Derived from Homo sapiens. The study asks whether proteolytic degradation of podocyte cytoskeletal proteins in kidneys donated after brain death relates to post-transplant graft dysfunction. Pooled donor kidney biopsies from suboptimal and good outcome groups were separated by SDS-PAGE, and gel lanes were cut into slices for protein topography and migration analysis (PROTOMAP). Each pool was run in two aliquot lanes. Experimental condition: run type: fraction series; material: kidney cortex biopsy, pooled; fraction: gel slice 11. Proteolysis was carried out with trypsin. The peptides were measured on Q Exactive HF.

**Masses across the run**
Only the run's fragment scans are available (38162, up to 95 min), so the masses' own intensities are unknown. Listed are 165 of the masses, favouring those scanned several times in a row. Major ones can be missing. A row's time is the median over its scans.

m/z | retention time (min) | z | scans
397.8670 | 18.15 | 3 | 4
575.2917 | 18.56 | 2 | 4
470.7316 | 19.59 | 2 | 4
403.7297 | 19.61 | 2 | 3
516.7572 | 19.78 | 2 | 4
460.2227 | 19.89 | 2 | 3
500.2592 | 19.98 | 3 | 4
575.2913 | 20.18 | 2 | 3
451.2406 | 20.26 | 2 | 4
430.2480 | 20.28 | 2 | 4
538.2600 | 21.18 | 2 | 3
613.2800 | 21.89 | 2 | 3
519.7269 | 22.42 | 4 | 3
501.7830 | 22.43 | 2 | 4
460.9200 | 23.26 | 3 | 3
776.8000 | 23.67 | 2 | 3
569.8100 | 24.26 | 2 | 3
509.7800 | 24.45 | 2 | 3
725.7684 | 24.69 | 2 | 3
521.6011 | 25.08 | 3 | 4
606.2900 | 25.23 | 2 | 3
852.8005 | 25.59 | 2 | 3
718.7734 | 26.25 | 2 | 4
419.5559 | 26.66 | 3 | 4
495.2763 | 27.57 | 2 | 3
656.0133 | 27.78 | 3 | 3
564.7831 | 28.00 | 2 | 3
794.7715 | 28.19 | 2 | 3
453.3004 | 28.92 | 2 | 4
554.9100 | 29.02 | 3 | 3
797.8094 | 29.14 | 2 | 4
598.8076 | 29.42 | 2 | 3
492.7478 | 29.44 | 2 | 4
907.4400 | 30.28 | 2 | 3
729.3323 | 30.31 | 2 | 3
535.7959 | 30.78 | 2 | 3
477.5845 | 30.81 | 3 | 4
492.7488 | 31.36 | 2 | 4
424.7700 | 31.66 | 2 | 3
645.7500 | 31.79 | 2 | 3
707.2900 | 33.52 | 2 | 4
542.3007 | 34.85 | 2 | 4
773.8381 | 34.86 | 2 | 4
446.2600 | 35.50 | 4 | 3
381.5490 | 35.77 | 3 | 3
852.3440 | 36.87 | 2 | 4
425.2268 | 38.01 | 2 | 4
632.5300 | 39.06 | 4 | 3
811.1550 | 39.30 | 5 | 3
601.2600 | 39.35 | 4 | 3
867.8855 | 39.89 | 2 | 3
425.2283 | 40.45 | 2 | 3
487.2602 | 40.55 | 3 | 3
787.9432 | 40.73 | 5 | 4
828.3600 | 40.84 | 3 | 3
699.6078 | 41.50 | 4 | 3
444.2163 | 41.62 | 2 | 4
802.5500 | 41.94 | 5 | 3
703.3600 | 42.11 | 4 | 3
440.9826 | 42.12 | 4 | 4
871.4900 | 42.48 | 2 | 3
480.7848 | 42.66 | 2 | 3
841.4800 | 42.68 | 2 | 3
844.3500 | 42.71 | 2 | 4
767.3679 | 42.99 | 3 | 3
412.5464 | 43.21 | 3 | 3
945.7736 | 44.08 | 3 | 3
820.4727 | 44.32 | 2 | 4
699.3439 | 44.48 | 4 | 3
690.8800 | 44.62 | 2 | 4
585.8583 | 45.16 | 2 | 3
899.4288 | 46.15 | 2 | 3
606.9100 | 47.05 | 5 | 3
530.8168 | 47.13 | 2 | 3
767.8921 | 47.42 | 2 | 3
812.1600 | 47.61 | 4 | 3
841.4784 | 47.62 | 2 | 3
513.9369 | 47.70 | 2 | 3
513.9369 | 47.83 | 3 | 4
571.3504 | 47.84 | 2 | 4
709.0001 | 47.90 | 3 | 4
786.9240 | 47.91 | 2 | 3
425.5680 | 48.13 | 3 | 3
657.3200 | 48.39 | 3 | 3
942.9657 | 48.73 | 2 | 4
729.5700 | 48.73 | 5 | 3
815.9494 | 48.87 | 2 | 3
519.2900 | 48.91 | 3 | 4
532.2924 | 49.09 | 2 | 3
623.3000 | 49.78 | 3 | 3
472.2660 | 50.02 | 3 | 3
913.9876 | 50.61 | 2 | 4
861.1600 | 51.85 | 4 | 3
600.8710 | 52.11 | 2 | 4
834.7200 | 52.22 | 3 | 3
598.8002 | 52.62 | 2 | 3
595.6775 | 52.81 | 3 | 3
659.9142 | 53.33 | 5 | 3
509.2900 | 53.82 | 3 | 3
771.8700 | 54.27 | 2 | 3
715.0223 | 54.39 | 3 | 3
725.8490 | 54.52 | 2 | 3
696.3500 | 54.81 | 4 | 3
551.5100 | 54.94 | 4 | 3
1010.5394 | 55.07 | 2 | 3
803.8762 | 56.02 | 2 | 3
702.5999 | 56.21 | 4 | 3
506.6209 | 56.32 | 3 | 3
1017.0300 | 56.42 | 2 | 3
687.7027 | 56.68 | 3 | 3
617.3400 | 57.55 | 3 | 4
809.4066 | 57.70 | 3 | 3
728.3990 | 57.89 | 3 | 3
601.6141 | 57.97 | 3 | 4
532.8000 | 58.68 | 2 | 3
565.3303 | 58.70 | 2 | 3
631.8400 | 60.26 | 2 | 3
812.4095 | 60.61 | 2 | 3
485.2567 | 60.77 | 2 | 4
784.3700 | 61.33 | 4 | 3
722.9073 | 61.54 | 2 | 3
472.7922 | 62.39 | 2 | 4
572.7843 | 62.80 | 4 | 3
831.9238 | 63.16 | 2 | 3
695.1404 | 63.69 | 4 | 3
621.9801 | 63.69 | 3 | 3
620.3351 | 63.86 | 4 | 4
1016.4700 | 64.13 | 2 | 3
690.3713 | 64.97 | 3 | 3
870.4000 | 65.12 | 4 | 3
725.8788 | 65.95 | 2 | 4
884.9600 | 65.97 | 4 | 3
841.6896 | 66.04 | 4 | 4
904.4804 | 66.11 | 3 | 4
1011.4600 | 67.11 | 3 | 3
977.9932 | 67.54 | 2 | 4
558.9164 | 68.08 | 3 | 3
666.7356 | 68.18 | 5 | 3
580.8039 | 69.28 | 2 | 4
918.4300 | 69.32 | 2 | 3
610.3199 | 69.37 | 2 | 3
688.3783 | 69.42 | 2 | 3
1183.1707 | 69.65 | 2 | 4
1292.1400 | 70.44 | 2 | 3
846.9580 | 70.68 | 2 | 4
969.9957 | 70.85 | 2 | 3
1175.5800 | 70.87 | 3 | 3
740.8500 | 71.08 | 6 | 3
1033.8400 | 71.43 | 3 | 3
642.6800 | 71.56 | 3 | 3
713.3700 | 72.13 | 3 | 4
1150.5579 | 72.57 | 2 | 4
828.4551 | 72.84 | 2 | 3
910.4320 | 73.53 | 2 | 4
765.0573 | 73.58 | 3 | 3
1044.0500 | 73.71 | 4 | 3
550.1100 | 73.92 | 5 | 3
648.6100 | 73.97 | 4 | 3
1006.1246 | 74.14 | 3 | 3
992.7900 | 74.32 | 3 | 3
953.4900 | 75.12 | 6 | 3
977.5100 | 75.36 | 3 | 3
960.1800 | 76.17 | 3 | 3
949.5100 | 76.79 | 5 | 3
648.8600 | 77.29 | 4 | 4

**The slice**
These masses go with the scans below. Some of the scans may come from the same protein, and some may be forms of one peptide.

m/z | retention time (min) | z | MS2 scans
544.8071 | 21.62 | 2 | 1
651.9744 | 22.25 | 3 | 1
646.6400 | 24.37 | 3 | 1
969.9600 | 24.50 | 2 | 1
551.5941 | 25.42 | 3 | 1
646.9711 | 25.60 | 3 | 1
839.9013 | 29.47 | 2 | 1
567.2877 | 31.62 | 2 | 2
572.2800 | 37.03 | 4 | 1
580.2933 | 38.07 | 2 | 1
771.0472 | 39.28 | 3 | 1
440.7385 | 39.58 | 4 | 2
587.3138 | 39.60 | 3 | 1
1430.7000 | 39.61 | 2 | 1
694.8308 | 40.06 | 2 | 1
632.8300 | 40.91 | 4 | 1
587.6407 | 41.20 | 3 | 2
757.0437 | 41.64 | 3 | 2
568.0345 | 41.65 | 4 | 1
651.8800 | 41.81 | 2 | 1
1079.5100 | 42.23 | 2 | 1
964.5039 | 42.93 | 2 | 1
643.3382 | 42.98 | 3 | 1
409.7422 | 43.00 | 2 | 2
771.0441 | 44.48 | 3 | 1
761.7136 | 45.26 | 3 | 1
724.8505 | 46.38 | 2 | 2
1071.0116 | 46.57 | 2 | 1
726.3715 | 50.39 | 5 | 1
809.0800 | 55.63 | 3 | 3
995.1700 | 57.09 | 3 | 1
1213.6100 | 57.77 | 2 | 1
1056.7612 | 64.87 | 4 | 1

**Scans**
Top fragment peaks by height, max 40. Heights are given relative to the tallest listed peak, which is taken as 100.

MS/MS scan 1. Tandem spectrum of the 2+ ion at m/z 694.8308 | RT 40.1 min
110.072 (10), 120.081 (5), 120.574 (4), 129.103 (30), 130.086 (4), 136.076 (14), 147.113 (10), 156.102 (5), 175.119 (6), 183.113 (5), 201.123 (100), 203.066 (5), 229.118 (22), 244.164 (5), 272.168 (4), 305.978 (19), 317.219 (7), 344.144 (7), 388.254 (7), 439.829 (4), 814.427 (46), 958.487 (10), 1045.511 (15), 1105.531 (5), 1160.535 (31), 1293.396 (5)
Possible peptides:
#1 DIDSGSPAEEAGLK, probability 0.99
Peak labels: y1-H2O+ (129.103), y1-NH3+ (130.086), y1+ (147.113), a2+ (201.123), internal DS (203.066), b2+ (229.118), y3+ (317.219), b3+ (344.144), y4+ (388.254), y8+ (814.427), y10+ (958.487), y11+ (1045.511), y12+ (1160.535)

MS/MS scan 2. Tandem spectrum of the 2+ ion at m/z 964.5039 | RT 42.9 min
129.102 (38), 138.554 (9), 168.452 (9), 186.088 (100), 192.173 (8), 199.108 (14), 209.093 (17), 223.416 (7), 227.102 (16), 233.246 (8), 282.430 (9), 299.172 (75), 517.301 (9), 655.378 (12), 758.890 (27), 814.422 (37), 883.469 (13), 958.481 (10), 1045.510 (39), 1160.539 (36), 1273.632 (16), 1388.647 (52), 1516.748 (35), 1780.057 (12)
Against scan 1, the neutral mass is about 539.35 Da heavier. Shared peaks include scan 1's y8+, y10+, y11+ and y12+.
Possible peptides:
#1 GQIIKDIDSGSPAEEAGLK, probability 0.99
Peak labels: y1-H2O+ (129.102), b2+ (186.088), b3+ (299.172), y5+ (517.301), b6+ (655.378), y15++ (758.890), y8+ (814.422), y9-H2O+ (883.469), y10+ (958.481), y11+ (1045.510), y12+ (1160.539), y13+ (1273.632), y14+ (1388.647), y15+ (1516.748)

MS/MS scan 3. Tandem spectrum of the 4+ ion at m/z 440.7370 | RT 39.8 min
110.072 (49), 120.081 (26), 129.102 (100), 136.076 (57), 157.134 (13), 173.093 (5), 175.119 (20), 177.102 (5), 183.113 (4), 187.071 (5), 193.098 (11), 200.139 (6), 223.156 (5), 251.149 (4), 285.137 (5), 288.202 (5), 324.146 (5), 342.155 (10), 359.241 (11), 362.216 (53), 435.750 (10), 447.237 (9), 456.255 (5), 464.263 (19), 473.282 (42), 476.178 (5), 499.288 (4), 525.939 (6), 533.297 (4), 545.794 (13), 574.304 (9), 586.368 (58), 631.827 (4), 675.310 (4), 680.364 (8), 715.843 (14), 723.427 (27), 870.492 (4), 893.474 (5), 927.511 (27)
Possible peptides:
#1 LAKGENGYGFHLNAIR, probability 0.99
Peak labels: imm H (110.072), imm F (120.081), imm Y (136.076), a2+ (157.134), y1+ (175.119), internal GE (187.071), internal AK (200.139), internal HL-CO (223.156), internal HL (251.149), internal FH (285.137), y2+ (288.202), internal GFH (342.155), y3+ (359.241), y6++ (362.216), y7++ (435.750), y4-NH3+ (456.255), y8++ (464.263), y4+ (473.282), b5+ (499.288), y14+++ (525.939), y9++ (545.794), y10++ (574.304), y5+ (586.368), y13-NH3++ (715.843), y6+ (723.427), y7+ (870.492), y8+ (927.511)

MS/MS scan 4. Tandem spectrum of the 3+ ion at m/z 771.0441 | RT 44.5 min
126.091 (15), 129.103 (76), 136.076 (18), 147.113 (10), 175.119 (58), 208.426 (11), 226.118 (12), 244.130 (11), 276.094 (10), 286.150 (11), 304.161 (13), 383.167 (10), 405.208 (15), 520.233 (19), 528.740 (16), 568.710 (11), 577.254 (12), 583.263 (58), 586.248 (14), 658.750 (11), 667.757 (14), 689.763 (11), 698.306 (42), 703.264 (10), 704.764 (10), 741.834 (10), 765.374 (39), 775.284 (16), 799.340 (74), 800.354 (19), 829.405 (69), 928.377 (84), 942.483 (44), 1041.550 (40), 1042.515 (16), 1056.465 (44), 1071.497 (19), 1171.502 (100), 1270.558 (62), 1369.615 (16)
Possible peptides: none found

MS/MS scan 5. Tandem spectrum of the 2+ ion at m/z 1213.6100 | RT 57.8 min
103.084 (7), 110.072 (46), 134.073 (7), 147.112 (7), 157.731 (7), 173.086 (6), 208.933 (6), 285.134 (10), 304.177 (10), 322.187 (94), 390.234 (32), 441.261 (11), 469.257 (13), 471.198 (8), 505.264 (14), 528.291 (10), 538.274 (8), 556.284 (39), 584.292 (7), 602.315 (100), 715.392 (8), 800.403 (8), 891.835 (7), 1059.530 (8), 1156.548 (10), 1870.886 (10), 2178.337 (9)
Possible peptides:
#1 LAHFSPFLYYQSQELPN[Deamidated]GSVK, probability 0.99
Peak labels: imm H (110.072), y1+ (147.112), internal HF (285.134), b3-H2O+ (304.177), b3+ (322.187), y4+ (390.234), a4+ (441.261), b4+ (469.257), y5+ (505.264), a5+ (528.291), b5-H2O+ (538.274), b5+ (556.284), y6+ (602.315), y7+ (715.392), b7+ (800.403), y10+ (1059.530), y16+ (1870.886)

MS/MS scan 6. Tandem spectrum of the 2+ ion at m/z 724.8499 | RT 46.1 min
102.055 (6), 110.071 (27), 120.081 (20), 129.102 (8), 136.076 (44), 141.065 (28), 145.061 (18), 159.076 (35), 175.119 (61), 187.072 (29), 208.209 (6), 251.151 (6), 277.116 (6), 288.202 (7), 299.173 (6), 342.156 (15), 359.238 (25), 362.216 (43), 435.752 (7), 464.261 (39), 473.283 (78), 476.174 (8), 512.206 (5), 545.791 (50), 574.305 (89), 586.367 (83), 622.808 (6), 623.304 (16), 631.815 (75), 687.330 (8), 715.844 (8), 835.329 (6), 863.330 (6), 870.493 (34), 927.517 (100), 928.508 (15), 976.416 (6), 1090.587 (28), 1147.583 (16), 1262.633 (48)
Relative to scan 3, the neutral mass is about 311.23 Da lighter. Shared peaks include that scan's y5+, y6++, y7+, y7++, y8+, y8++, y9++ and y10++.
Possible peptides:
#1 GEN[Deamidated]GYGFHLNAIR, probability 0.99
Peak labels: imm E (102.055), imm H (110.071), imm F (120.081), imm Y (136.076), a2+ (159.076), y1+ (175.119), b2+ (187.072), internal HL (251.151), y2+ (288.202), internal LNA (299.173), internal GFH (342.156), y3+ (359.238), y6++ (362.216), y7++ (435.752), y8++ (464.261), y4+ (473.283), y9++ (545.791), y10++ (574.305), y5+ (586.367), y11-NH3++ (623.304), y11++ (631.815), y12-H2O++ (687.330), parent-H2O++ (715.844), b8+ (863.330), y7+ (870.493), y8+ (927.517), b9+ (976.416), y9+ (1090.587), y11+ (1262.633)

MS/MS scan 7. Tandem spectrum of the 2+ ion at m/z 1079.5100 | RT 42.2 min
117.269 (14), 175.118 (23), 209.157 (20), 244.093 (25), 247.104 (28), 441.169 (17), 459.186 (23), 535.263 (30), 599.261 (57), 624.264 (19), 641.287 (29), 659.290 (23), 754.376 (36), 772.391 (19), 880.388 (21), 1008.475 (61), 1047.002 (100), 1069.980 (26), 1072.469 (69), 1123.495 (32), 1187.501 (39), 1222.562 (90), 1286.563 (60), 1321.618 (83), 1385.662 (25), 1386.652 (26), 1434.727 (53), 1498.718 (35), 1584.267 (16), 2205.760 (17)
Possible peptides:
#1 GGDQTSLLVVDKETDNM[Oxidation]YR picked at isotope +1, probability 0.90
Peak labels: y1+ (175.118), internal DQ (244.093), b5-H2O+ (441.169), b5+ (459.186), y4-CH4SO+ (535.263), y4+ (599.261), b7-H2O+ (641.287), b7+ (659.290), b8-H2O+ (754.376), b8+ (772.391), y8-CH4SO+ (1008.475), y8+ (1072.469), y9-CH4SO+ (1123.495), y9+ (1187.501), y10-CH4SO+ (1222.562), y10+ (1286.563), y11+ (1385.662), y12-CH4SO+ (1434.727), y12+ (1498.718)

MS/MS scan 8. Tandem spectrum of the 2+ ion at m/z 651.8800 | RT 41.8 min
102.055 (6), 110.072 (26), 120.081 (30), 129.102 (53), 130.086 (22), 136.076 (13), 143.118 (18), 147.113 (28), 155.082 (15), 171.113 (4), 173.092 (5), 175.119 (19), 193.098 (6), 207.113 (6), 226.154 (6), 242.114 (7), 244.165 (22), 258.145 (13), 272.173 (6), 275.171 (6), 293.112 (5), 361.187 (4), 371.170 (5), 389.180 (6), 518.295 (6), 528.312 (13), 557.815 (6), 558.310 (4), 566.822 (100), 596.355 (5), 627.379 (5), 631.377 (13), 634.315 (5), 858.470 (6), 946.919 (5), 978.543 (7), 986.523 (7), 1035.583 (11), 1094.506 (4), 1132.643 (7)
Possible peptides:
#1 GLPGSFIKEVQK, probability 0.90
Peak labels: imm E (102.055), imm F (120.081), y1-H2O+ (129.102), y1-NH3+ (130.086), a2+ (143.118), y1+ (147.113), internal PG (155.082), b2+ (171.113), internal PGS (242.114), y2-NH3+ (258.145), y2+ (275.171), internal PGSF (389.180), y9++ (518.295), y10-H2O++ (557.815), y10-NH3++ (558.310), y10++ (566.822), y5+ (631.377), y9+ (1035.583), y10+ (1132.643)

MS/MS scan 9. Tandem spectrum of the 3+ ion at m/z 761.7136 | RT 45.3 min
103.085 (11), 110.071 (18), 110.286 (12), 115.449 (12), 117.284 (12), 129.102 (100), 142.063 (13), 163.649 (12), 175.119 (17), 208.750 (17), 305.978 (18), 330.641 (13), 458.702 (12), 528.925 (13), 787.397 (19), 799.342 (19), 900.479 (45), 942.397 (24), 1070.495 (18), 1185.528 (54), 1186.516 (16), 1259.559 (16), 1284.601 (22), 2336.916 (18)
Possible peptides:
#1 KGGDQTSLLVVDKE[Methyl]TDNMYR, probability 0.40
Peak labels: y1+ (175.119), b8+ (787.397), y6+ (799.342), b9+ (900.479), y7+ (942.397), y8+ (1070.495), y9+ (1185.528), y10+ (1284.601)

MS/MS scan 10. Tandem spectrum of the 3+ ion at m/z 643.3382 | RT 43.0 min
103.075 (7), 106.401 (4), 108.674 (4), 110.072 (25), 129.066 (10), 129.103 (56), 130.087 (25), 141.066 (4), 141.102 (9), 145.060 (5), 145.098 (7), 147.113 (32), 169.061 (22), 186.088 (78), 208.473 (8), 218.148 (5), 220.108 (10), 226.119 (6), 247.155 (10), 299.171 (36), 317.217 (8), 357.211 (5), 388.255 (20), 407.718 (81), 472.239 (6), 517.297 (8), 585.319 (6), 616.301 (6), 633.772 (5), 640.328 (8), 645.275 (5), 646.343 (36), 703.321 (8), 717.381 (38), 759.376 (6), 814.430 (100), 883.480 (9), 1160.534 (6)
The same neutral mass as scan 2, in a different charge state and at about the same time. The peaks in common include scan 2's b2+, b3+, y5+, y8+ and y12+.
Possible peptides:
#1 GQIIKDIDSGSPAEEAGLK, probability 0.99
Peak labels: internal AG (129.066), y1-H2O+ (129.103), y1-NH3+ (130.087), internal SG (145.060), y1+ (147.113), b2-NH3+ (169.061), b2+ (186.088), b3+ (299.171), y3+ (317.217), internal IKD (357.211), y4+ (388.255), y8++ (407.718), internal KDID (472.239), y5+ (517.297), y6+ (646.343), y7+ (717.381), y8+ (814.430), b8+ (883.480), y12+ (1160.534)

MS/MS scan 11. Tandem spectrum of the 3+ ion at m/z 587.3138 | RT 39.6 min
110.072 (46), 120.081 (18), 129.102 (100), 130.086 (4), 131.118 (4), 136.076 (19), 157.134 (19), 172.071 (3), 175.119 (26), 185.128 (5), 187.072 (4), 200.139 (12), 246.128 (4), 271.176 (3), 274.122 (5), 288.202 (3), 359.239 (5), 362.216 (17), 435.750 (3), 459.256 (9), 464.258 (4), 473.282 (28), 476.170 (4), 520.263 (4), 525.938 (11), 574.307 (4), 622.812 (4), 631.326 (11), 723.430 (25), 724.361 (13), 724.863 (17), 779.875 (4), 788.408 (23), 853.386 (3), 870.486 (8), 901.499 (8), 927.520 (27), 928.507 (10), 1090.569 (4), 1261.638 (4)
The same neutral mass as scan 3, in a different charge state and at about the same time. Shared peaks include scan 3's y6+, y6++, y7+, y7++, y8+, y8++, y10++ and y14+++.
Possible peptides:
#1 LAKGENGYGFHLNAIR, probability 0.99
Peak labels: imm H (110.072), imm F (120.081), imm Y (136.076), a2+ (157.134), internal NG (172.071), y1+ (175.119), b2+ (185.128), internal GE (187.072), internal AK (200.139), y2-NH3+ (271.176), y2+ (288.202), y3+ (359.239), y6++ (362.216), y7++ (435.750), y8++ (464.258), y4+ (473.282), y14+++ (525.938), y10++ (574.307), y11-NH3++ (622.812), y11++ (631.326), y6+ (723.430), y13++ (724.361), y13++ isotope (724.863), y14++ (788.408), y7+ (870.486), y8+ (927.520), y9+ (1090.569), y11+ (1261.638)

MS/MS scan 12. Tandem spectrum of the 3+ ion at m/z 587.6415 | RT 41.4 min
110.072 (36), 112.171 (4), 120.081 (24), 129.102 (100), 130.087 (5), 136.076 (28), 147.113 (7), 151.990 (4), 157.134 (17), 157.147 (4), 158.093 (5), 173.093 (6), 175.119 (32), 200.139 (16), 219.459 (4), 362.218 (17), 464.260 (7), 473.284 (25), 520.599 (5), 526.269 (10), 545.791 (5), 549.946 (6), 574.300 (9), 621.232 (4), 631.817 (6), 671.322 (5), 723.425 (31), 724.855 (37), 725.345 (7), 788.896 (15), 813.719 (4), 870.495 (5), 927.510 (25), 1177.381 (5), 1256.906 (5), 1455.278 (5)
Compared with scan 11, this peptide measures about 0.98 Da heavier. Shared peaks include scan 11's y1+, y4+, y6+, y6++, y7+, y8+, y8++ and y10++. Shifted by that mass, divided by the ion's charge: that scan's y11++ to 631.817, y13++ to 724.855, y14++ to 788.896, y14+++ to 526.269.
Possible peptides:
#1 LAKGEN[Deamidated]GYGFHLNAIR, probability 0.98
Peak labels: imm H (110.072), imm F (120.081), imm Y (136.076), a2+ (157.134), y1-NH3+ (158.093), y1+ (175.119), internal AK (200.139), y6++ (362.218), y8++ (464.260), y4+ (473.284), y14+++ (526.269), y9++ (545.791), y15+++ (549.946), y10++ (574.300), y11++ (631.817), y6+ (723.425), y13++ (724.855), y14++ (788.896), y7+ (870.495), y8+ (927.510)

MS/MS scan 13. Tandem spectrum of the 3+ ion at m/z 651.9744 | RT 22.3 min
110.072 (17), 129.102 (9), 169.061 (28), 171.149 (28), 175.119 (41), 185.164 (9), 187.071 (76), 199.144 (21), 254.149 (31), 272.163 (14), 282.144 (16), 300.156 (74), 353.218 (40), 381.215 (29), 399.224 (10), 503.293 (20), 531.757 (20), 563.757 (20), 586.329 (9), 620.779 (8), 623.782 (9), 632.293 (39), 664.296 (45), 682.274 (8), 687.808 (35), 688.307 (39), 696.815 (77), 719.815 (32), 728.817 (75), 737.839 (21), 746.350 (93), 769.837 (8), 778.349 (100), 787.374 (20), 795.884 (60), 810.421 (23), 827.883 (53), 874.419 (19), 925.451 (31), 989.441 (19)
Possible peptides:
#1 EGIVVESNHDSHM[Oxidation]AKER, probability 0.99
Peak labels: imm H (110.072), b2-H2O+ (169.061), internal VV-CO (171.149), y1+ (175.119), b2+ (187.071), internal VV (199.144), a3+ (272.163), b3-H2O+ (282.144), b3+ (300.156), b4-H2O+ (381.215), b4+ (399.224), y4+ (503.293), y9-CH4SO++ (531.757), y9++ (563.757), y5-CH4SO+ (586.329), y10++ (620.779), y11-CH4SO++ (632.293), y11++ (664.296), y12-CH4SO++ (696.815), y12-H2O++ (719.815), y12++ (728.817), y13-CH4SO++ (746.350), y13-NH3++ (769.837), y13++ (778.349), y14-CH4SO++ (795.884), y7-CH4SO+ (810.421), y14++ (827.883), y7+ (874.419), y8-CH4SO+ (925.451), y8+ (989.441)

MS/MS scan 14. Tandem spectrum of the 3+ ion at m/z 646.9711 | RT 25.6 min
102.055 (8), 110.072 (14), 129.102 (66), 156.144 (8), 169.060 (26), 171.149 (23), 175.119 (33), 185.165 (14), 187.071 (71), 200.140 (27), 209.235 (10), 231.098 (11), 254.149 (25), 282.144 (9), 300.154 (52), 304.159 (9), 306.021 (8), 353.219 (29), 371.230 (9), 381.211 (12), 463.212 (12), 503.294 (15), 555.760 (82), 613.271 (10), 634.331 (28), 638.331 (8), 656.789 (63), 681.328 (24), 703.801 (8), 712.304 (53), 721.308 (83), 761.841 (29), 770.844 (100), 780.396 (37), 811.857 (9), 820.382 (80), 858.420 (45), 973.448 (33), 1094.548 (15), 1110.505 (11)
Relative to scan 13, the neutral mass is about 15.01 Da lighter. Recurring here: scan 13's b2+, b3+, y1+ and y4+. Shifted by that mass, divided by the ion's charge: that scan's y10++ to 613.271, y11++ to 656.789, y12++ to 721.308, y13++ to 770.844, y14++ to 820.382.
Possible peptides:
#1 EGIVVESN[Deamidated]HDSHMAKER, probability 0.99
Peak labels: a1+ (102.055), imm H (110.072), b2-H2O+ (169.060), y1+ (175.119), b2+ (187.071), internal AK (200.140), b3-H2O+ (282.144), b3+ (300.154), y2+ (304.159), b4-H2O+ (381.211), y4+ (503.294), y9++ (555.760), y10++ (613.271), y5+ (634.331), y11++ (656.789), y12-H2O++ (712.304), y12++ (721.308), y13-H2O++ (761.841), y13++ (770.844), y14-NH3++ (811.857), y14++ (820.382), y7+ (858.420), y8+ (973.448), y9+ (1110.505)

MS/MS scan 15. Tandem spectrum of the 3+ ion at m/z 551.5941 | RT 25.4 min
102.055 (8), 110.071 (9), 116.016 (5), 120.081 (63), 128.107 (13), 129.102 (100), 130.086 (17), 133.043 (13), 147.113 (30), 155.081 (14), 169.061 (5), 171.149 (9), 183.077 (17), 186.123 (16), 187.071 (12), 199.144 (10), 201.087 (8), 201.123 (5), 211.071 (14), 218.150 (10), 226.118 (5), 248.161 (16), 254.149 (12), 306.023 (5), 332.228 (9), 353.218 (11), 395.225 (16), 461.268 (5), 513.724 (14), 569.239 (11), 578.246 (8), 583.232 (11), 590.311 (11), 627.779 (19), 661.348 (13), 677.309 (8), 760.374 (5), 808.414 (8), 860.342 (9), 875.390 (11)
Compared with scan 14, the neutral mass is about 286.13 Da lighter. Shared peaks include scan 14's b2+. Shifted by that mass, divided by the ion's charge: that scan's y11++ to 513.724 (y9++ here), y12++ to 578.246 (y10++ here), y13++ to 627.779 (y11++ here), y14++ to 677.309 (y12++ here).
Possible peptides:
#1 EGIVVESNHDSHMAK, probability 0.99
Peak labels: a1+ (102.055), imm H (110.071), y1-H2O+ (129.102), y1-NH3+ (130.086), y1+ (147.113), b2-H2O+ (169.061), b2+ (187.071), y2-NH3+ (201.123), y2+ (218.150), y9++ (513.724), y10-H2O++ (569.239), y10++ (578.246), y11++ (627.779), y12++ (677.309)

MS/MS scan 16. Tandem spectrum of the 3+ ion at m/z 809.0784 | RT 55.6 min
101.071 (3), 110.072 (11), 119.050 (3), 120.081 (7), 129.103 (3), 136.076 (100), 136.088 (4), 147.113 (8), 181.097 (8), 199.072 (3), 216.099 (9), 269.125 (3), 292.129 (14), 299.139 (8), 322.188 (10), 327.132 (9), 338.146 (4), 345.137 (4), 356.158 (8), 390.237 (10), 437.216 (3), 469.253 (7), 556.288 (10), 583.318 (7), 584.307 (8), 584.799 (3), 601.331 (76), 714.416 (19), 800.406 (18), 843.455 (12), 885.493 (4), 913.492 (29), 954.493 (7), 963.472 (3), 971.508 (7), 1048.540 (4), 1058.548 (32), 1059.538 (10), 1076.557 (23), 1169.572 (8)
Against scan 5, the neutral mass is about 0.99 Da lighter. Recurring here: that scan's b3+, b4+, b5+, b7+, y1+ and y4+. Shifted by that mass: that scan's y6+ to 601.331, y7+ to 714.416, y10+ to 1058.548.
Possible peptides:
#1 LAHFSPFLYYQSQELPNGSVK, probability 0.99
Peak labels: imm Q (101.071), imm H (110.072), imm F (120.081), y1-H2O+ (129.103), imm Y (136.076), y1+ (147.113), internal QS (216.099), internal PNG (269.125), internal YQ (292.129), internal YY-CO (299.139), b3+ (322.188), internal YY (327.132), internal PNGS (356.158), y4+ (390.237), b4+ (469.253), b5+ (556.288), y6-H2O+ (583.318), y6-NH3+ (584.307), y11-H2O++ (584.799), y6+ (601.331), y7+ (714.416), b7+ (800.406), y8+ (843.455), a8+ (885.493), b8+ (913.492), y9-NH3+ (954.493), y9+ (971.508), y10+ (1058.548), b9+ (1076.557), y11-NH3+ (1169.572)

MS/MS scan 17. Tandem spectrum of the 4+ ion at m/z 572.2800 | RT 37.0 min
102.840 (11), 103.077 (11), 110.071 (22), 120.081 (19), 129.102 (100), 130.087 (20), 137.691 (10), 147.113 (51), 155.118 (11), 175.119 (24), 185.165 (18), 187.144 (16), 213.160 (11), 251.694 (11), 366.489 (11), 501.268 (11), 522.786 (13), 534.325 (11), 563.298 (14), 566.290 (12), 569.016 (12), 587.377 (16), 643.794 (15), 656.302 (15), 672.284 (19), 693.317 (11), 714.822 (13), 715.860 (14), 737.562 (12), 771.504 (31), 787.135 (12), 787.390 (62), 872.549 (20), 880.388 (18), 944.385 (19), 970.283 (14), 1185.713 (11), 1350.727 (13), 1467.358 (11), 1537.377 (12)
Possible peptides:
#1 KGGDQTSLLVVDKETDNM[Oxidation]YR picked at isotope +1, probability 0.90
Peak labels: y1+ (175.119), y10++ (643.794), b7-H2O+ (656.302), y11++ (693.317), b8+ (787.390), y7+ (944.385)

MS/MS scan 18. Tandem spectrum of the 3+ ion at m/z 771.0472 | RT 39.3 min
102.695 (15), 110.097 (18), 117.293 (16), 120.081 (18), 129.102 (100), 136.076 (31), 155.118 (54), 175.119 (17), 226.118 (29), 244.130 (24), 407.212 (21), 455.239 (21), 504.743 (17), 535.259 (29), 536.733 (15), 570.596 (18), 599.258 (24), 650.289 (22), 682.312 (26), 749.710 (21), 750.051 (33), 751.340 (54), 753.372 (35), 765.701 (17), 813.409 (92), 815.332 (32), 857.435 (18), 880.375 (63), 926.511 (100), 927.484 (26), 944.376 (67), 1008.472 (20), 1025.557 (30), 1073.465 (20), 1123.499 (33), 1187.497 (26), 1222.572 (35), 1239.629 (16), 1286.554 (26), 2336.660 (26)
Possible peptides:
#1 [Delta:H(2)C(2)]-KGGDQTSLLVVDKETDNM[Oxidation]YR, probability 0.45
Peak labels: imm Y (136.076), b1+ (155.118), y1+ (175.119), internal DK (244.130), b8++ (407.212), b9-NH3++ (455.239), y8-CH4SO++ (504.743), y4-CH4SO+ (535.259), y8++ (536.733), y4+ (599.258), y5-CH4SO+ (650.289), b7-H2O+ (682.312), parent-CH4SO+++ (749.710), parent-CH4SO+++ isotope (750.051), y6-CH4SO+ (751.340), b8+ (813.409), y6+ (815.332), y7-CH4SO+ (880.375), y7+ (944.376), y8-CH4SO+ (1008.472), b10+ (1025.557), y9-CH4SO+ (1123.499), y9+ (1187.497), y10-CH4SO+ (1222.572), y10+ (1286.554)

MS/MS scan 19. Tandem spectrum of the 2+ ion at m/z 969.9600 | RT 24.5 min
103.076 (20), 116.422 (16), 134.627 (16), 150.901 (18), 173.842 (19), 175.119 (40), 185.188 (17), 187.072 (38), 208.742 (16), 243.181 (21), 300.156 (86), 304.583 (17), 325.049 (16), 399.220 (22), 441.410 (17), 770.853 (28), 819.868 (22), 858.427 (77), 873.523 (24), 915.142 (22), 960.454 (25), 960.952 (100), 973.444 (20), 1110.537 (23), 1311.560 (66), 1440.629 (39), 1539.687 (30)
Possible peptides:
#1 EGIVVESNHDSHMAKER picked at isotope +1, probability 0.99
Peak labels: y1+ (175.119), b2+ (187.072), b3+ (300.156), b4+ (399.220), y7+ (858.427), parent-H2O++ (960.454), parent-NH3++ (960.952), y8+ (973.444), y12+ (1440.629), y13+ (1539.687)

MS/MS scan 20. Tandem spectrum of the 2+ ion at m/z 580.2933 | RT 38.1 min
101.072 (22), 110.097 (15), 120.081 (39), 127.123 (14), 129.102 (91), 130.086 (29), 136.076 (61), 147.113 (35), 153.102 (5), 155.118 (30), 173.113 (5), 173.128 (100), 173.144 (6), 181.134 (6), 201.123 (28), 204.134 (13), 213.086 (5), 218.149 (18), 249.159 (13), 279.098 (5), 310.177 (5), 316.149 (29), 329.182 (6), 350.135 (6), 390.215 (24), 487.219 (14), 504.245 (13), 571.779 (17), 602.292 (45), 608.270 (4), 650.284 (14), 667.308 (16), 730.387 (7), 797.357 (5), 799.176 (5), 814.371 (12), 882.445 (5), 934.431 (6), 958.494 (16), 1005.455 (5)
Possible peptides:
#1 [Delta:H(2)C(2)]-KAYDYFQAK, probability 0.90
Peak labels: imm Q (101.072), imm F (120.081), a1+ (127.123), y1-H2O+ (129.102), y1-NH3+ (130.086), imm Y (136.076), y1+ (147.113), b1+ (155.118), y2-NH3+ (201.123), y2+ (218.149), internal YD (279.098), y3-NH3+ (329.182), internal AYD (350.135), b4-NH3+ (487.219), b4+ (504.245), parent-NH3++ (571.779), b5-NH3+ (650.284), b5+ (667.308), b6-NH3+ (797.357), b6+ (814.371), y7+ (934.431), y8+ (1005.455)

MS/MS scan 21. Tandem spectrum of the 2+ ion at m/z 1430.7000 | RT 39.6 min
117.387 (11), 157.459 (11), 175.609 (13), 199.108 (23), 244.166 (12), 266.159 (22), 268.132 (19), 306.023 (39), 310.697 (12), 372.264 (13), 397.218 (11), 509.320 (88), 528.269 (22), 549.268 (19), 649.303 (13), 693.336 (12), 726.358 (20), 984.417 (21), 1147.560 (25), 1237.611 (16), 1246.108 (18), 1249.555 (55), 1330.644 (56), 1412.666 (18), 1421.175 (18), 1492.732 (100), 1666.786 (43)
Possible peptides:
#1 EAPAPTPTSLEVSSPPDTTEEVDHKPK picked at isotope +1, probability 0.60
Peak labels: internal PT (199.108), y2+ (244.166), internal HK (266.159), y3+ (372.264), y4+ (509.320), internal PTSLE (528.269), b6-H2O+ (549.268), y23-NH3++ (1237.611), y23++ (1246.108), parent-H2O++ (1421.175), y13+ (1492.732), y15+ (1666.786)

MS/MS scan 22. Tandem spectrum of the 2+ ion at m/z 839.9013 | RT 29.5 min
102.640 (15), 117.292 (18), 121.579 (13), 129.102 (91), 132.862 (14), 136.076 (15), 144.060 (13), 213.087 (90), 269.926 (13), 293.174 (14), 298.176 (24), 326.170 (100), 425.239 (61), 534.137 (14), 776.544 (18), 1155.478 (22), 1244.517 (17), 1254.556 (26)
Possible peptides:
#1 [Delta:H(2)C(2)]-EGIVVESNHDSHMAK, probability 0.40
Peak labels: y1-H2O+ (129.102), b2+ (213.087), a3+ (298.176), b3+ (326.170), b4+ (425.239), y10+ (1155.478), y11+ (1254.556)

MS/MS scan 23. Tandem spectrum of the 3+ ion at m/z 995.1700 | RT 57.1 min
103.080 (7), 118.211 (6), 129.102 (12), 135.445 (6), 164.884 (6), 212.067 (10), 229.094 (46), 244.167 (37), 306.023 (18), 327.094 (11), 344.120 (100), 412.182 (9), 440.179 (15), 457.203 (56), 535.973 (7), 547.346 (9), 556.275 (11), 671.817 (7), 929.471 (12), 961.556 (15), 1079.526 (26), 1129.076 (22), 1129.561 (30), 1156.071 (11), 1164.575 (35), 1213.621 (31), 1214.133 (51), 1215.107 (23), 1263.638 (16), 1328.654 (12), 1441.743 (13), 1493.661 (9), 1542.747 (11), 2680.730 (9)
Possible peptides:
#1 NNDLVVAVNGESVETLDHDSVVEMIRK picked at isotope +1, probability 0.99
Peak labels: y1-H2O+ (129.102), b2-NH3+ (212.067), b2+ (229.094), b3-NH3+ (327.094), b3+ (344.120), b4-NH3+ (440.179), b4+ (457.203), y4+ (547.346), b5+ (556.275), y16++ (929.471), y8+ (961.556), y19++ (1079.526), y20++ (1129.076), y21-NH3++ (1156.071), y21++ (1164.575), y10+ (1213.621), y22++ (1214.133), y23++ (1263.638), y11+ (1328.654), y12+ (1441.743)

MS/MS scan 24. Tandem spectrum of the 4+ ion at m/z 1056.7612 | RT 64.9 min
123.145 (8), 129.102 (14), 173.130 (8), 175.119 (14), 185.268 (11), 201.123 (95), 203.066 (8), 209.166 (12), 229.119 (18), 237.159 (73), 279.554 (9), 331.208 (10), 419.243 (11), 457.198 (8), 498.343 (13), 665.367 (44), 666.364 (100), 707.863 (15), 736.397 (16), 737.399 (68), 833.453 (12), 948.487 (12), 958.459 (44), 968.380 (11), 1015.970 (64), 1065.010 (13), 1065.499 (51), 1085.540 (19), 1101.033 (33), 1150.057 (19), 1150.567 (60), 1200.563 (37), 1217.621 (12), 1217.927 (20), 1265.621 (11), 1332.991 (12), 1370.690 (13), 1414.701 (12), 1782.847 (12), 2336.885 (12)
Possible peptides:
#1 DIDSGSPAEEAGLKNNDLVVAVNGESVETLDHDSVVEMIR, probability 0.90
Peak labels: y1+ (175.119), a2+ (201.123), b2+ (229.119), y3+ (419.243), y12++ (707.863), y7+ (833.453), y8+ (948.487), y17++ (958.459), y19++ (1065.010), y9+ (1085.540), y21++ (1150.057), y10+ (1200.563), y25++ (1370.690), y12+ (1414.701)

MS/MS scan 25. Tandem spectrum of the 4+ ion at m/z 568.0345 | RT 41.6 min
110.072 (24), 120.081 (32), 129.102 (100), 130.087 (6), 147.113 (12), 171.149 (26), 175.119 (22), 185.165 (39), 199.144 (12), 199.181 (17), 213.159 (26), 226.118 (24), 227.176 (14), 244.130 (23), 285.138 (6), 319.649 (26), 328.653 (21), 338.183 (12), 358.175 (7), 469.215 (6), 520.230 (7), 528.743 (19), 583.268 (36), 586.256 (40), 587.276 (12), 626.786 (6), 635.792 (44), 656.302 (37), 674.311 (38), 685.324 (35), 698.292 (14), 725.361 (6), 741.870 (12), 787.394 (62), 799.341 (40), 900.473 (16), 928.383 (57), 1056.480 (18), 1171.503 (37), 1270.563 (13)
Possible peptides:
#1 KGGDQTSLLVVDKETDNMYR, probability 0.99
Peak labels: internal VV-CO (171.149), y1+ (175.119), internal LV-CO (185.165), internal VV (199.144), internal LL-CO (199.181), internal LV (213.159), b3-NH3+ (226.118), internal LL (227.176), internal DK (244.130), b6-H2O++ (285.138), b7-H2O++ (328.653), y2+ (338.183), b4+ (358.175), y8-NH3++ (520.230), y8++ (528.743), y4+ (583.268), y9++ (586.256), b6+ (587.276), y10-H2O++ (626.786), y10++ (635.792), b7-H2O+ (656.302), b7+ (674.311), y11++ (685.324), y5+ (698.292), y12++ (741.870), b8+ (787.394), y6+ (799.341), b9+ (900.473), y7+ (928.383), y8+ (1056.480), y9+ (1171.503), y10+ (1270.563)

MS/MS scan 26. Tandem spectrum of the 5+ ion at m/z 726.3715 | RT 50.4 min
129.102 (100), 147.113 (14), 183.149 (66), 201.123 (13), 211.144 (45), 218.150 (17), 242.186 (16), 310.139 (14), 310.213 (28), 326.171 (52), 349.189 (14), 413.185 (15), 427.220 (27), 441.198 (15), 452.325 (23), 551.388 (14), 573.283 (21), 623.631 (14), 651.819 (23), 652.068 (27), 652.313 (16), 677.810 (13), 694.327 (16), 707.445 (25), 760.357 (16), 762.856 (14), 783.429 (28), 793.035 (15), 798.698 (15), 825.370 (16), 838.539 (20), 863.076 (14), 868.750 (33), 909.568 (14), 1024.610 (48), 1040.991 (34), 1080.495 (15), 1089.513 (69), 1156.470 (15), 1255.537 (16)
Possible peptides:
#1 KIPIVSSLADPLDTPPDSKEGIVVESN[Deamidated]HDSHMAK, probability 0.95
Peak labels: y1-H2O+ (129.102), y1+ (147.113), internal IP-CO (183.149), y2-NH3+ (201.123), internal IP (211.144), y2+ (218.150), b2+ (242.186), internal PPD (310.139), internal PIV (310.213), internal DPL (326.171), y3+ (349.189), y7++ (413.185), internal PLDT (427.220), internal DPLD (441.198), b4+ (452.325), b5+ (551.388), y5+ (573.283), y17+++ (623.631), y12++ (677.810), y19+++ (694.327), b7-H2O+ (707.445), y21+++ (760.357), y14++ (762.856), y22+++ (798.698), y7+ (825.370), b8+ (838.539), y24+++ (868.750), b9+ (909.568), b10+ (1024.610), y19++ (1040.991), y20-H2O++ (1080.495), y20++ (1089.513), y10+ (1156.470), y11+ (1255.537)

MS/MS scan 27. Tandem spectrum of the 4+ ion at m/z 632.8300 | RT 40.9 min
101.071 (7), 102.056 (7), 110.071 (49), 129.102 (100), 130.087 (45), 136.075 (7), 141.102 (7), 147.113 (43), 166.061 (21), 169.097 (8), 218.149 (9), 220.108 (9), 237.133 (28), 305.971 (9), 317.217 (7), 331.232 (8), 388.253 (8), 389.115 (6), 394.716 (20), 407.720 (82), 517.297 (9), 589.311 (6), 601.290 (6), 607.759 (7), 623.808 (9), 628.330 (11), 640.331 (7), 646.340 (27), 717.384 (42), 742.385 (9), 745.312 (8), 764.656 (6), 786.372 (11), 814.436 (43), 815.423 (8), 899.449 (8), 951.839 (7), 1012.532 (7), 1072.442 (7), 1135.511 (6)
Compared with scan 2, the neutral mass is about 600.30 Da heavier. Recurring here: scan 2's y5+ and y8+. Moved by the same mass: that scan's b2+ to 786.372 (b8+ here), b3+ to 899.449 (b9+ here).
Possible peptides:
#1 AGSEQKGQIIKDIDSGSPAEEAGLK, probability 0.90
Peak labels: a2+ (101.071), imm E (102.056), y1-H2O+ (129.102), y1-NH3+ (130.087), internal PA-CO (141.102), y1+ (147.113), internal PA (169.097), y3+ (317.217), y4+ (388.253), y8++ (407.720), y5+ (517.297), b6+ (601.290), b12++ (628.330), y6+ (646.340), y7+ (717.384), b14++ (742.385), b8+ (786.372), y8+ (814.436), y16++ (815.423), b9+ (899.449), b10+ (1012.532)

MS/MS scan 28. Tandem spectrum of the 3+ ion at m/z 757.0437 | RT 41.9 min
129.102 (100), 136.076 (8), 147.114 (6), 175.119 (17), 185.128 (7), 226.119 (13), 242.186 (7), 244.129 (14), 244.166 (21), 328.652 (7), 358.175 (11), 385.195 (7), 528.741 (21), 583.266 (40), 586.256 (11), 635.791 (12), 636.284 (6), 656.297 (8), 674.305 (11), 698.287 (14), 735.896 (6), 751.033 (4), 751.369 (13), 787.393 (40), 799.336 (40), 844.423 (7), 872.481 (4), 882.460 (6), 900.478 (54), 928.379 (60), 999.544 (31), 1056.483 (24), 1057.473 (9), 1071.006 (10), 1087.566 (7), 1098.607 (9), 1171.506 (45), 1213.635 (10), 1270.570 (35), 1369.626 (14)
The same neutral mass as scan 25, at another charge and at about the same time. The peaks in common include that scan's y6+, y7+, y8+, y8++, y9+, y9++, y10+ and y10++.
Possible peptides:
#1 KGGDQTSLLVVDKETDNMYR, probability 0.99
Peak labels: imm Y (136.076), y1+ (175.119), b3-NH3+ (226.119), internal DK (244.129), b7-H2O++ (328.652), b4+ (358.175), b8-H2O++ (385.195), y8++ (528.741), y4+ (583.266), y9++ (586.256), y10++ (635.791), b7-H2O+ (656.297), b7+ (674.305), y5+ (698.287), b14++ (735.896), parent-H2O+++ (751.033), parent-NH3+++ (751.369), b8+ (787.393), y6+ (799.336), a9+ (872.481), b9-H2O+ (882.460), b9+ (900.478), y7+ (928.379), b10+ (999.544), y8+ (1056.483), y19++ (1071.006), b11+ (1098.607), y9+ (1171.506), b12+ (1213.635), y10+ (1270.570), y11+ (1369.626)

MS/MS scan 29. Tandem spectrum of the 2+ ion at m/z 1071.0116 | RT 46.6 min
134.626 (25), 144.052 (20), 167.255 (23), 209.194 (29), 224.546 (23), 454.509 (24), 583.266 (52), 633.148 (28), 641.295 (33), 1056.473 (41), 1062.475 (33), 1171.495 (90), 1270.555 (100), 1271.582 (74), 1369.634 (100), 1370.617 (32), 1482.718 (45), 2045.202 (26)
Compared with scan 25, the neutral mass is about 128.10 Da lighter. Recurring here: that scan's y4+, y8+, y9+ and y10+.
Possible peptides:
#1 GGDQTSLLVVDKETDNMYR, probability 0.90
Peak labels: y4+ (583.266), y8+ (1056.473), y9+ (1171.495), y10+ (1270.555), y11+ (1369.634), y12+ (1482.718)

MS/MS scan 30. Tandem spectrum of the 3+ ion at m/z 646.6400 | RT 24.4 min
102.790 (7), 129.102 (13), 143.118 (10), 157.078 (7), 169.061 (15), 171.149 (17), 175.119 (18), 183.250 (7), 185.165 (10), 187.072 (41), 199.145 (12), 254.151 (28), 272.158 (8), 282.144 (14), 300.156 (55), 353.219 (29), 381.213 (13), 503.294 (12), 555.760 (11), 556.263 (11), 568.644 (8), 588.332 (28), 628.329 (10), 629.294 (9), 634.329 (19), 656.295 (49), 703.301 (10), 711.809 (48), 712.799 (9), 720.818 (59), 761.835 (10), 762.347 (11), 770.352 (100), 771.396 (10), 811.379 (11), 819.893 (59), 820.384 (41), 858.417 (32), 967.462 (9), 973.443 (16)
Compared with scan 14, the neutral mass is about 0.99 Da lighter. The peaks in common include that scan's b2+, b3+, y1+, y4+, y5+ and y9++. Shifted by that mass, divided by the ion's charge: that scan's y11++ to 656.295, y12++ to 720.818, y13++ to 770.352, y14++ to 819.893.
Possible peptides:
#1 EGIVVESNHDSHMAKER, probability 0.99
Peak labels: b2-H2O+ (169.061), internal VV-CO (171.149), y1+ (175.119), b2+ (187.072), internal VV (199.145), a3+ (272.158), b3-H2O+ (282.144), b3+ (300.156), b4-H2O+ (381.213), y4+ (503.294), y9++ (555.760), y9++ isotope (556.263), y5+ (634.329), y11++ (656.295), y12-H2O++ (711.809), y12++ (720.818), y13-NH3++ (761.835), y13++ (770.352), y6+ (771.396), b8-NH3+ (811.379), y14++ (819.893)

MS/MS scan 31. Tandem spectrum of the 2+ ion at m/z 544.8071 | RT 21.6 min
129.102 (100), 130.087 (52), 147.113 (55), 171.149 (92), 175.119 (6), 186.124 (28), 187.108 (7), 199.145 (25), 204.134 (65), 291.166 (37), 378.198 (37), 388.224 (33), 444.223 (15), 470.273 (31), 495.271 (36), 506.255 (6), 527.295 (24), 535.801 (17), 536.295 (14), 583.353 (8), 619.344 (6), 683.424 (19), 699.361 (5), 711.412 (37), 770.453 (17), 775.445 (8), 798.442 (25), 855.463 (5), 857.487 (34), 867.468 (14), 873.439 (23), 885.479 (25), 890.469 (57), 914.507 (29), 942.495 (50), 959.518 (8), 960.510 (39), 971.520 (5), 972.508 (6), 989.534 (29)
Possible peptides:
#1 VVDRIQSSGK, probability 0.99
Peak labels: y1-H2O+ (129.102), y1-NH3+ (130.087), y1+ (147.113), a2+ (171.149), y2-H2O+ (186.124), y2-NH3+ (187.108), b2+ (199.145), y2+ (204.134), y3+ (291.166), y4+ (378.198), y7++ (388.224), b4+ (470.273), y9++ (495.271), y5+ (506.255), parent-H2O++ (535.801), parent-NH3++ (536.295), b5+ (583.353), y6+ (619.344), b6+ (711.412), a7+ (770.453), y7+ (775.445), b7+ (798.442), a8+ (857.487), b8-H2O+ (867.468), y8-NH3+ (873.439), b8+ (885.479), y8+ (890.469), a9+ (914.507), b9+ (942.495), y9-H2O+ (971.520), y9-NH3+ (972.508), y9+ (989.534)

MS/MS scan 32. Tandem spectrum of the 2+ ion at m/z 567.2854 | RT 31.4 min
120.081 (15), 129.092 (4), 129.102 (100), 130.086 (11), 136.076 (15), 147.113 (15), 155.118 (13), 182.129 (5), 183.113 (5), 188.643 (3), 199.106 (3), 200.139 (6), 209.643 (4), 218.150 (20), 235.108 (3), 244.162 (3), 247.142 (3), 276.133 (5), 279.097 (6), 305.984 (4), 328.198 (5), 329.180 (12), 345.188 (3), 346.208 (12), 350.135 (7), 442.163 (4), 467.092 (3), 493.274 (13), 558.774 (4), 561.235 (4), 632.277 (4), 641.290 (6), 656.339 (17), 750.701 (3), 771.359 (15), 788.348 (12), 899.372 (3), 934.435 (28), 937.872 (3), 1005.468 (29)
Against scan 20, the neutral mass is about 26.02 Da lighter. The peaks in common include scan 20's y1+, y2+, y7+ and y8+. Moved by the same mass: scan 20's b5+ to 641.290, b6+ to 788.348.
Possible peptides:
#1 KAYDYFQAK, probability 0.99
Peak labels: imm F (120.081), y1-H2O+ (129.102), y1-NH3+ (130.086), imm Y (136.076), y1+ (147.113), b2-H2O+ (182.129), b2-NH3+ (183.113), b2+ (200.139), y2+ (218.150), internal AY (235.108), y4++ (247.142), internal FQ (276.133), internal YD (279.097), y3-H2O+ (328.198), y3-NH3+ (329.180), b3-H2O+ (345.188), y3+ (346.208), internal AYD (350.135), internal YDY (442.163), y4+ (493.274), parent-NH3++ (558.774), b5+ (641.290), y5+ (656.339), y6+ (771.359), b6+ (788.348), y7+ (934.435), y8+ (1005.468)

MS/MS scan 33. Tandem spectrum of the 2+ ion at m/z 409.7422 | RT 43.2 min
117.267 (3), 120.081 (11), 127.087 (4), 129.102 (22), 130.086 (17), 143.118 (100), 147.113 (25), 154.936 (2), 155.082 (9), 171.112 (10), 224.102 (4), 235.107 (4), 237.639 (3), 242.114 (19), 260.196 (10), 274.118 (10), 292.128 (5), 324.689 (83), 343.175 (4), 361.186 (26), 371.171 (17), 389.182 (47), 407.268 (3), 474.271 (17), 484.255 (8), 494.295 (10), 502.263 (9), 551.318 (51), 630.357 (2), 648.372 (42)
Compared with scan 8, the neutral mass is about 484.28 Da lighter. Shared peaks include that scan's b2+ and y1+. Shifted by that mass, divided by the ion's charge: that scan's y9+ to 551.318 (y5+ here), y10+ to 648.372 (y6+ here), y10++ to 324.689 (y6++ here).
Possible peptides:
#1 GLPGSFIK, probability 0.99
Peak labels: imm F (120.081), internal PG-CO (127.087), y1-H2O+ (129.102), y1-NH3+ (130.086), a2+ (143.118), y1+ (147.113), internal PG (155.082), b2+ (171.112), internal PGS-H2O (224.102), internal SF (235.107), internal PGS (242.114), y2+ (260.196), internal GSF-H2O (274.118), internal GSF (292.128), y6++ (324.689), internal PGSF (389.182), y3+ (407.268), y4+ (494.295), internal PGSFI (502.263), y5+ (551.318), y6-H2O+ (630.357), y6+ (648.372)

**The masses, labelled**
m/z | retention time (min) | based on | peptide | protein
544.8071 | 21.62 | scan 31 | VVDRIQSSGK | PDZK1 (or a close relative)
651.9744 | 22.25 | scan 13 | EGIVVESNHDSHM[Oxidation]AKER | PDZK1
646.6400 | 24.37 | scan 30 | EGIVVESNHDSHMAKER | PDZK1
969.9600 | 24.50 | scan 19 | EGIVVESNHDSHMAKER picked at isotope +1 | PDZK1
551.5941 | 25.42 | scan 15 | EGIVVESNHDSHMAK | PDZK1
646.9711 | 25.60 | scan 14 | EGIVVESN[Deamidated]HDSHMAKER | PDZK1
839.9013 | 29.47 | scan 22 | [Delta:H(2)C(2)]-EGIVVESNHDSHMAK (only a guess) | PDZK1, if the peptide is right
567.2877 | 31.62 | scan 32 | KAYDYFQAK | PDZK1 (or a close relative)
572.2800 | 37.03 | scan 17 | KGGDQTSLLVVDKETDNM[Oxidation]YR picked at isotope +1 | PDZK1 (or a close relative)
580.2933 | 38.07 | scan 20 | [Delta:H(2)C(2)]-KAYDYFQAK | PDZK1 (or a close relative)
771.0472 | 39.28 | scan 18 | [Delta:H(2)C(2)]-KGGDQTSLLVVDKETDNM[Oxidation]YR (only a guess) | PDZK1 (or a close relative), if the peptide is right
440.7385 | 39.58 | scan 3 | LAKGENGYGFHLNAIR | PDZK1 (or a close relative)
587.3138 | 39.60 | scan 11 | LAKGENGYGFHLNAIR | PDZK1 (or a close relative)
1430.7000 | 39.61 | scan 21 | EAPAPTPTSLEVSSPPDTTEEVDHKPK picked at isotope +1 (uncertain) | PDZK1, if the peptide is right
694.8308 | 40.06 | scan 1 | DIDSGSPAEEAGLK | PDZK1 (or a close relative)
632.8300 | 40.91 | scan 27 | AGSEQKGQIIKDIDSGSPAEEAGLK | PDZK1
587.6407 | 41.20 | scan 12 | LAKGEN[Deamidated]GYGFHLNAIR | PDZK1 (or a close relative)
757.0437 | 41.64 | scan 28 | KGGDQTSLLVVDKETDNMYR | PDZK1 (or a close relative)
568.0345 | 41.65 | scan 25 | KGGDQTSLLVVDKETDNMYR | PDZK1 (or a close relative)
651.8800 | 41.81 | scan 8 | GLPGSFIKEVQK | PDZK1 (or a close relative)
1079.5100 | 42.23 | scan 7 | GGDQTSLLVVDKETDNM[Oxidation]YR picked at isotope +1 | PDZK1 (or a close relative)
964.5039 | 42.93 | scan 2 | GQIIKDIDSGSPAEEAGLK | PDZK1 (or a close relative)
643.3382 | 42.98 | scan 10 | GQIIKDIDSGSPAEEAGLK | PDZK1 (or a close relative)
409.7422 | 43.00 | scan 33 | GLPGSFIK | PDZK1 (or a close relative)
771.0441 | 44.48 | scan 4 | unassigned | -
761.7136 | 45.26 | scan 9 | KGGDQTSLLVVDKE[Methyl]TDNMYR (only a guess) | PDZK1 (or a close relative), if the peptide is right
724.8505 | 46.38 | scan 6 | GEN[Deamidated]GYGFHLNAIR | PDZK1 (or a close relative)
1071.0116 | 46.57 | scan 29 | GGDQTSLLVVDKETDNMYR | PDZK1 (or a close relative)
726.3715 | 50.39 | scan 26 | KIPIVSSLADPLDTPPDSKEGIVVESN[Deamidated]HDSHMAK | PDZK1
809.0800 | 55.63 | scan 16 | LAHFSPFLYYQSQELPNGSVK | PDZK1 (or a close relative)
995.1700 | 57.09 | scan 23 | NNDLVVAVNGESVETLDHDSVVEMIRK picked at isotope +1 | PDZK1 (or a close relative)
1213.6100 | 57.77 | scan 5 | LAHFSPFLYYQSQELPN[Deamidated]GSVK | PDZK1 (or a close relative)
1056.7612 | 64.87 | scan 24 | DIDSGSPAEEAGLKNNDLVVAVNGESVETLDHDSVVEMIR | PDZK1 (or a close relative)

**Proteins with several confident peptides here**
- Scans 1, 2, 3, 5, 6, 7, 8, 10, 11, 12, 13, 14, 15, 16, 17, 19, 20, 23, 24, 25, 26, 27, 28, 29, 30, 31, 32 and 33: 17 peptides of Na(+)/H(+) exchange regulatory cofactor NHE-RF3 (PDZK1, Q5T2W1). These scans cover residues 259-350, 381-408, 439-448 and 458-502 of its 519 residues. 13 of the peptides could also come from a close relative. Scans 9, 18, 21 and 22 may belong here too.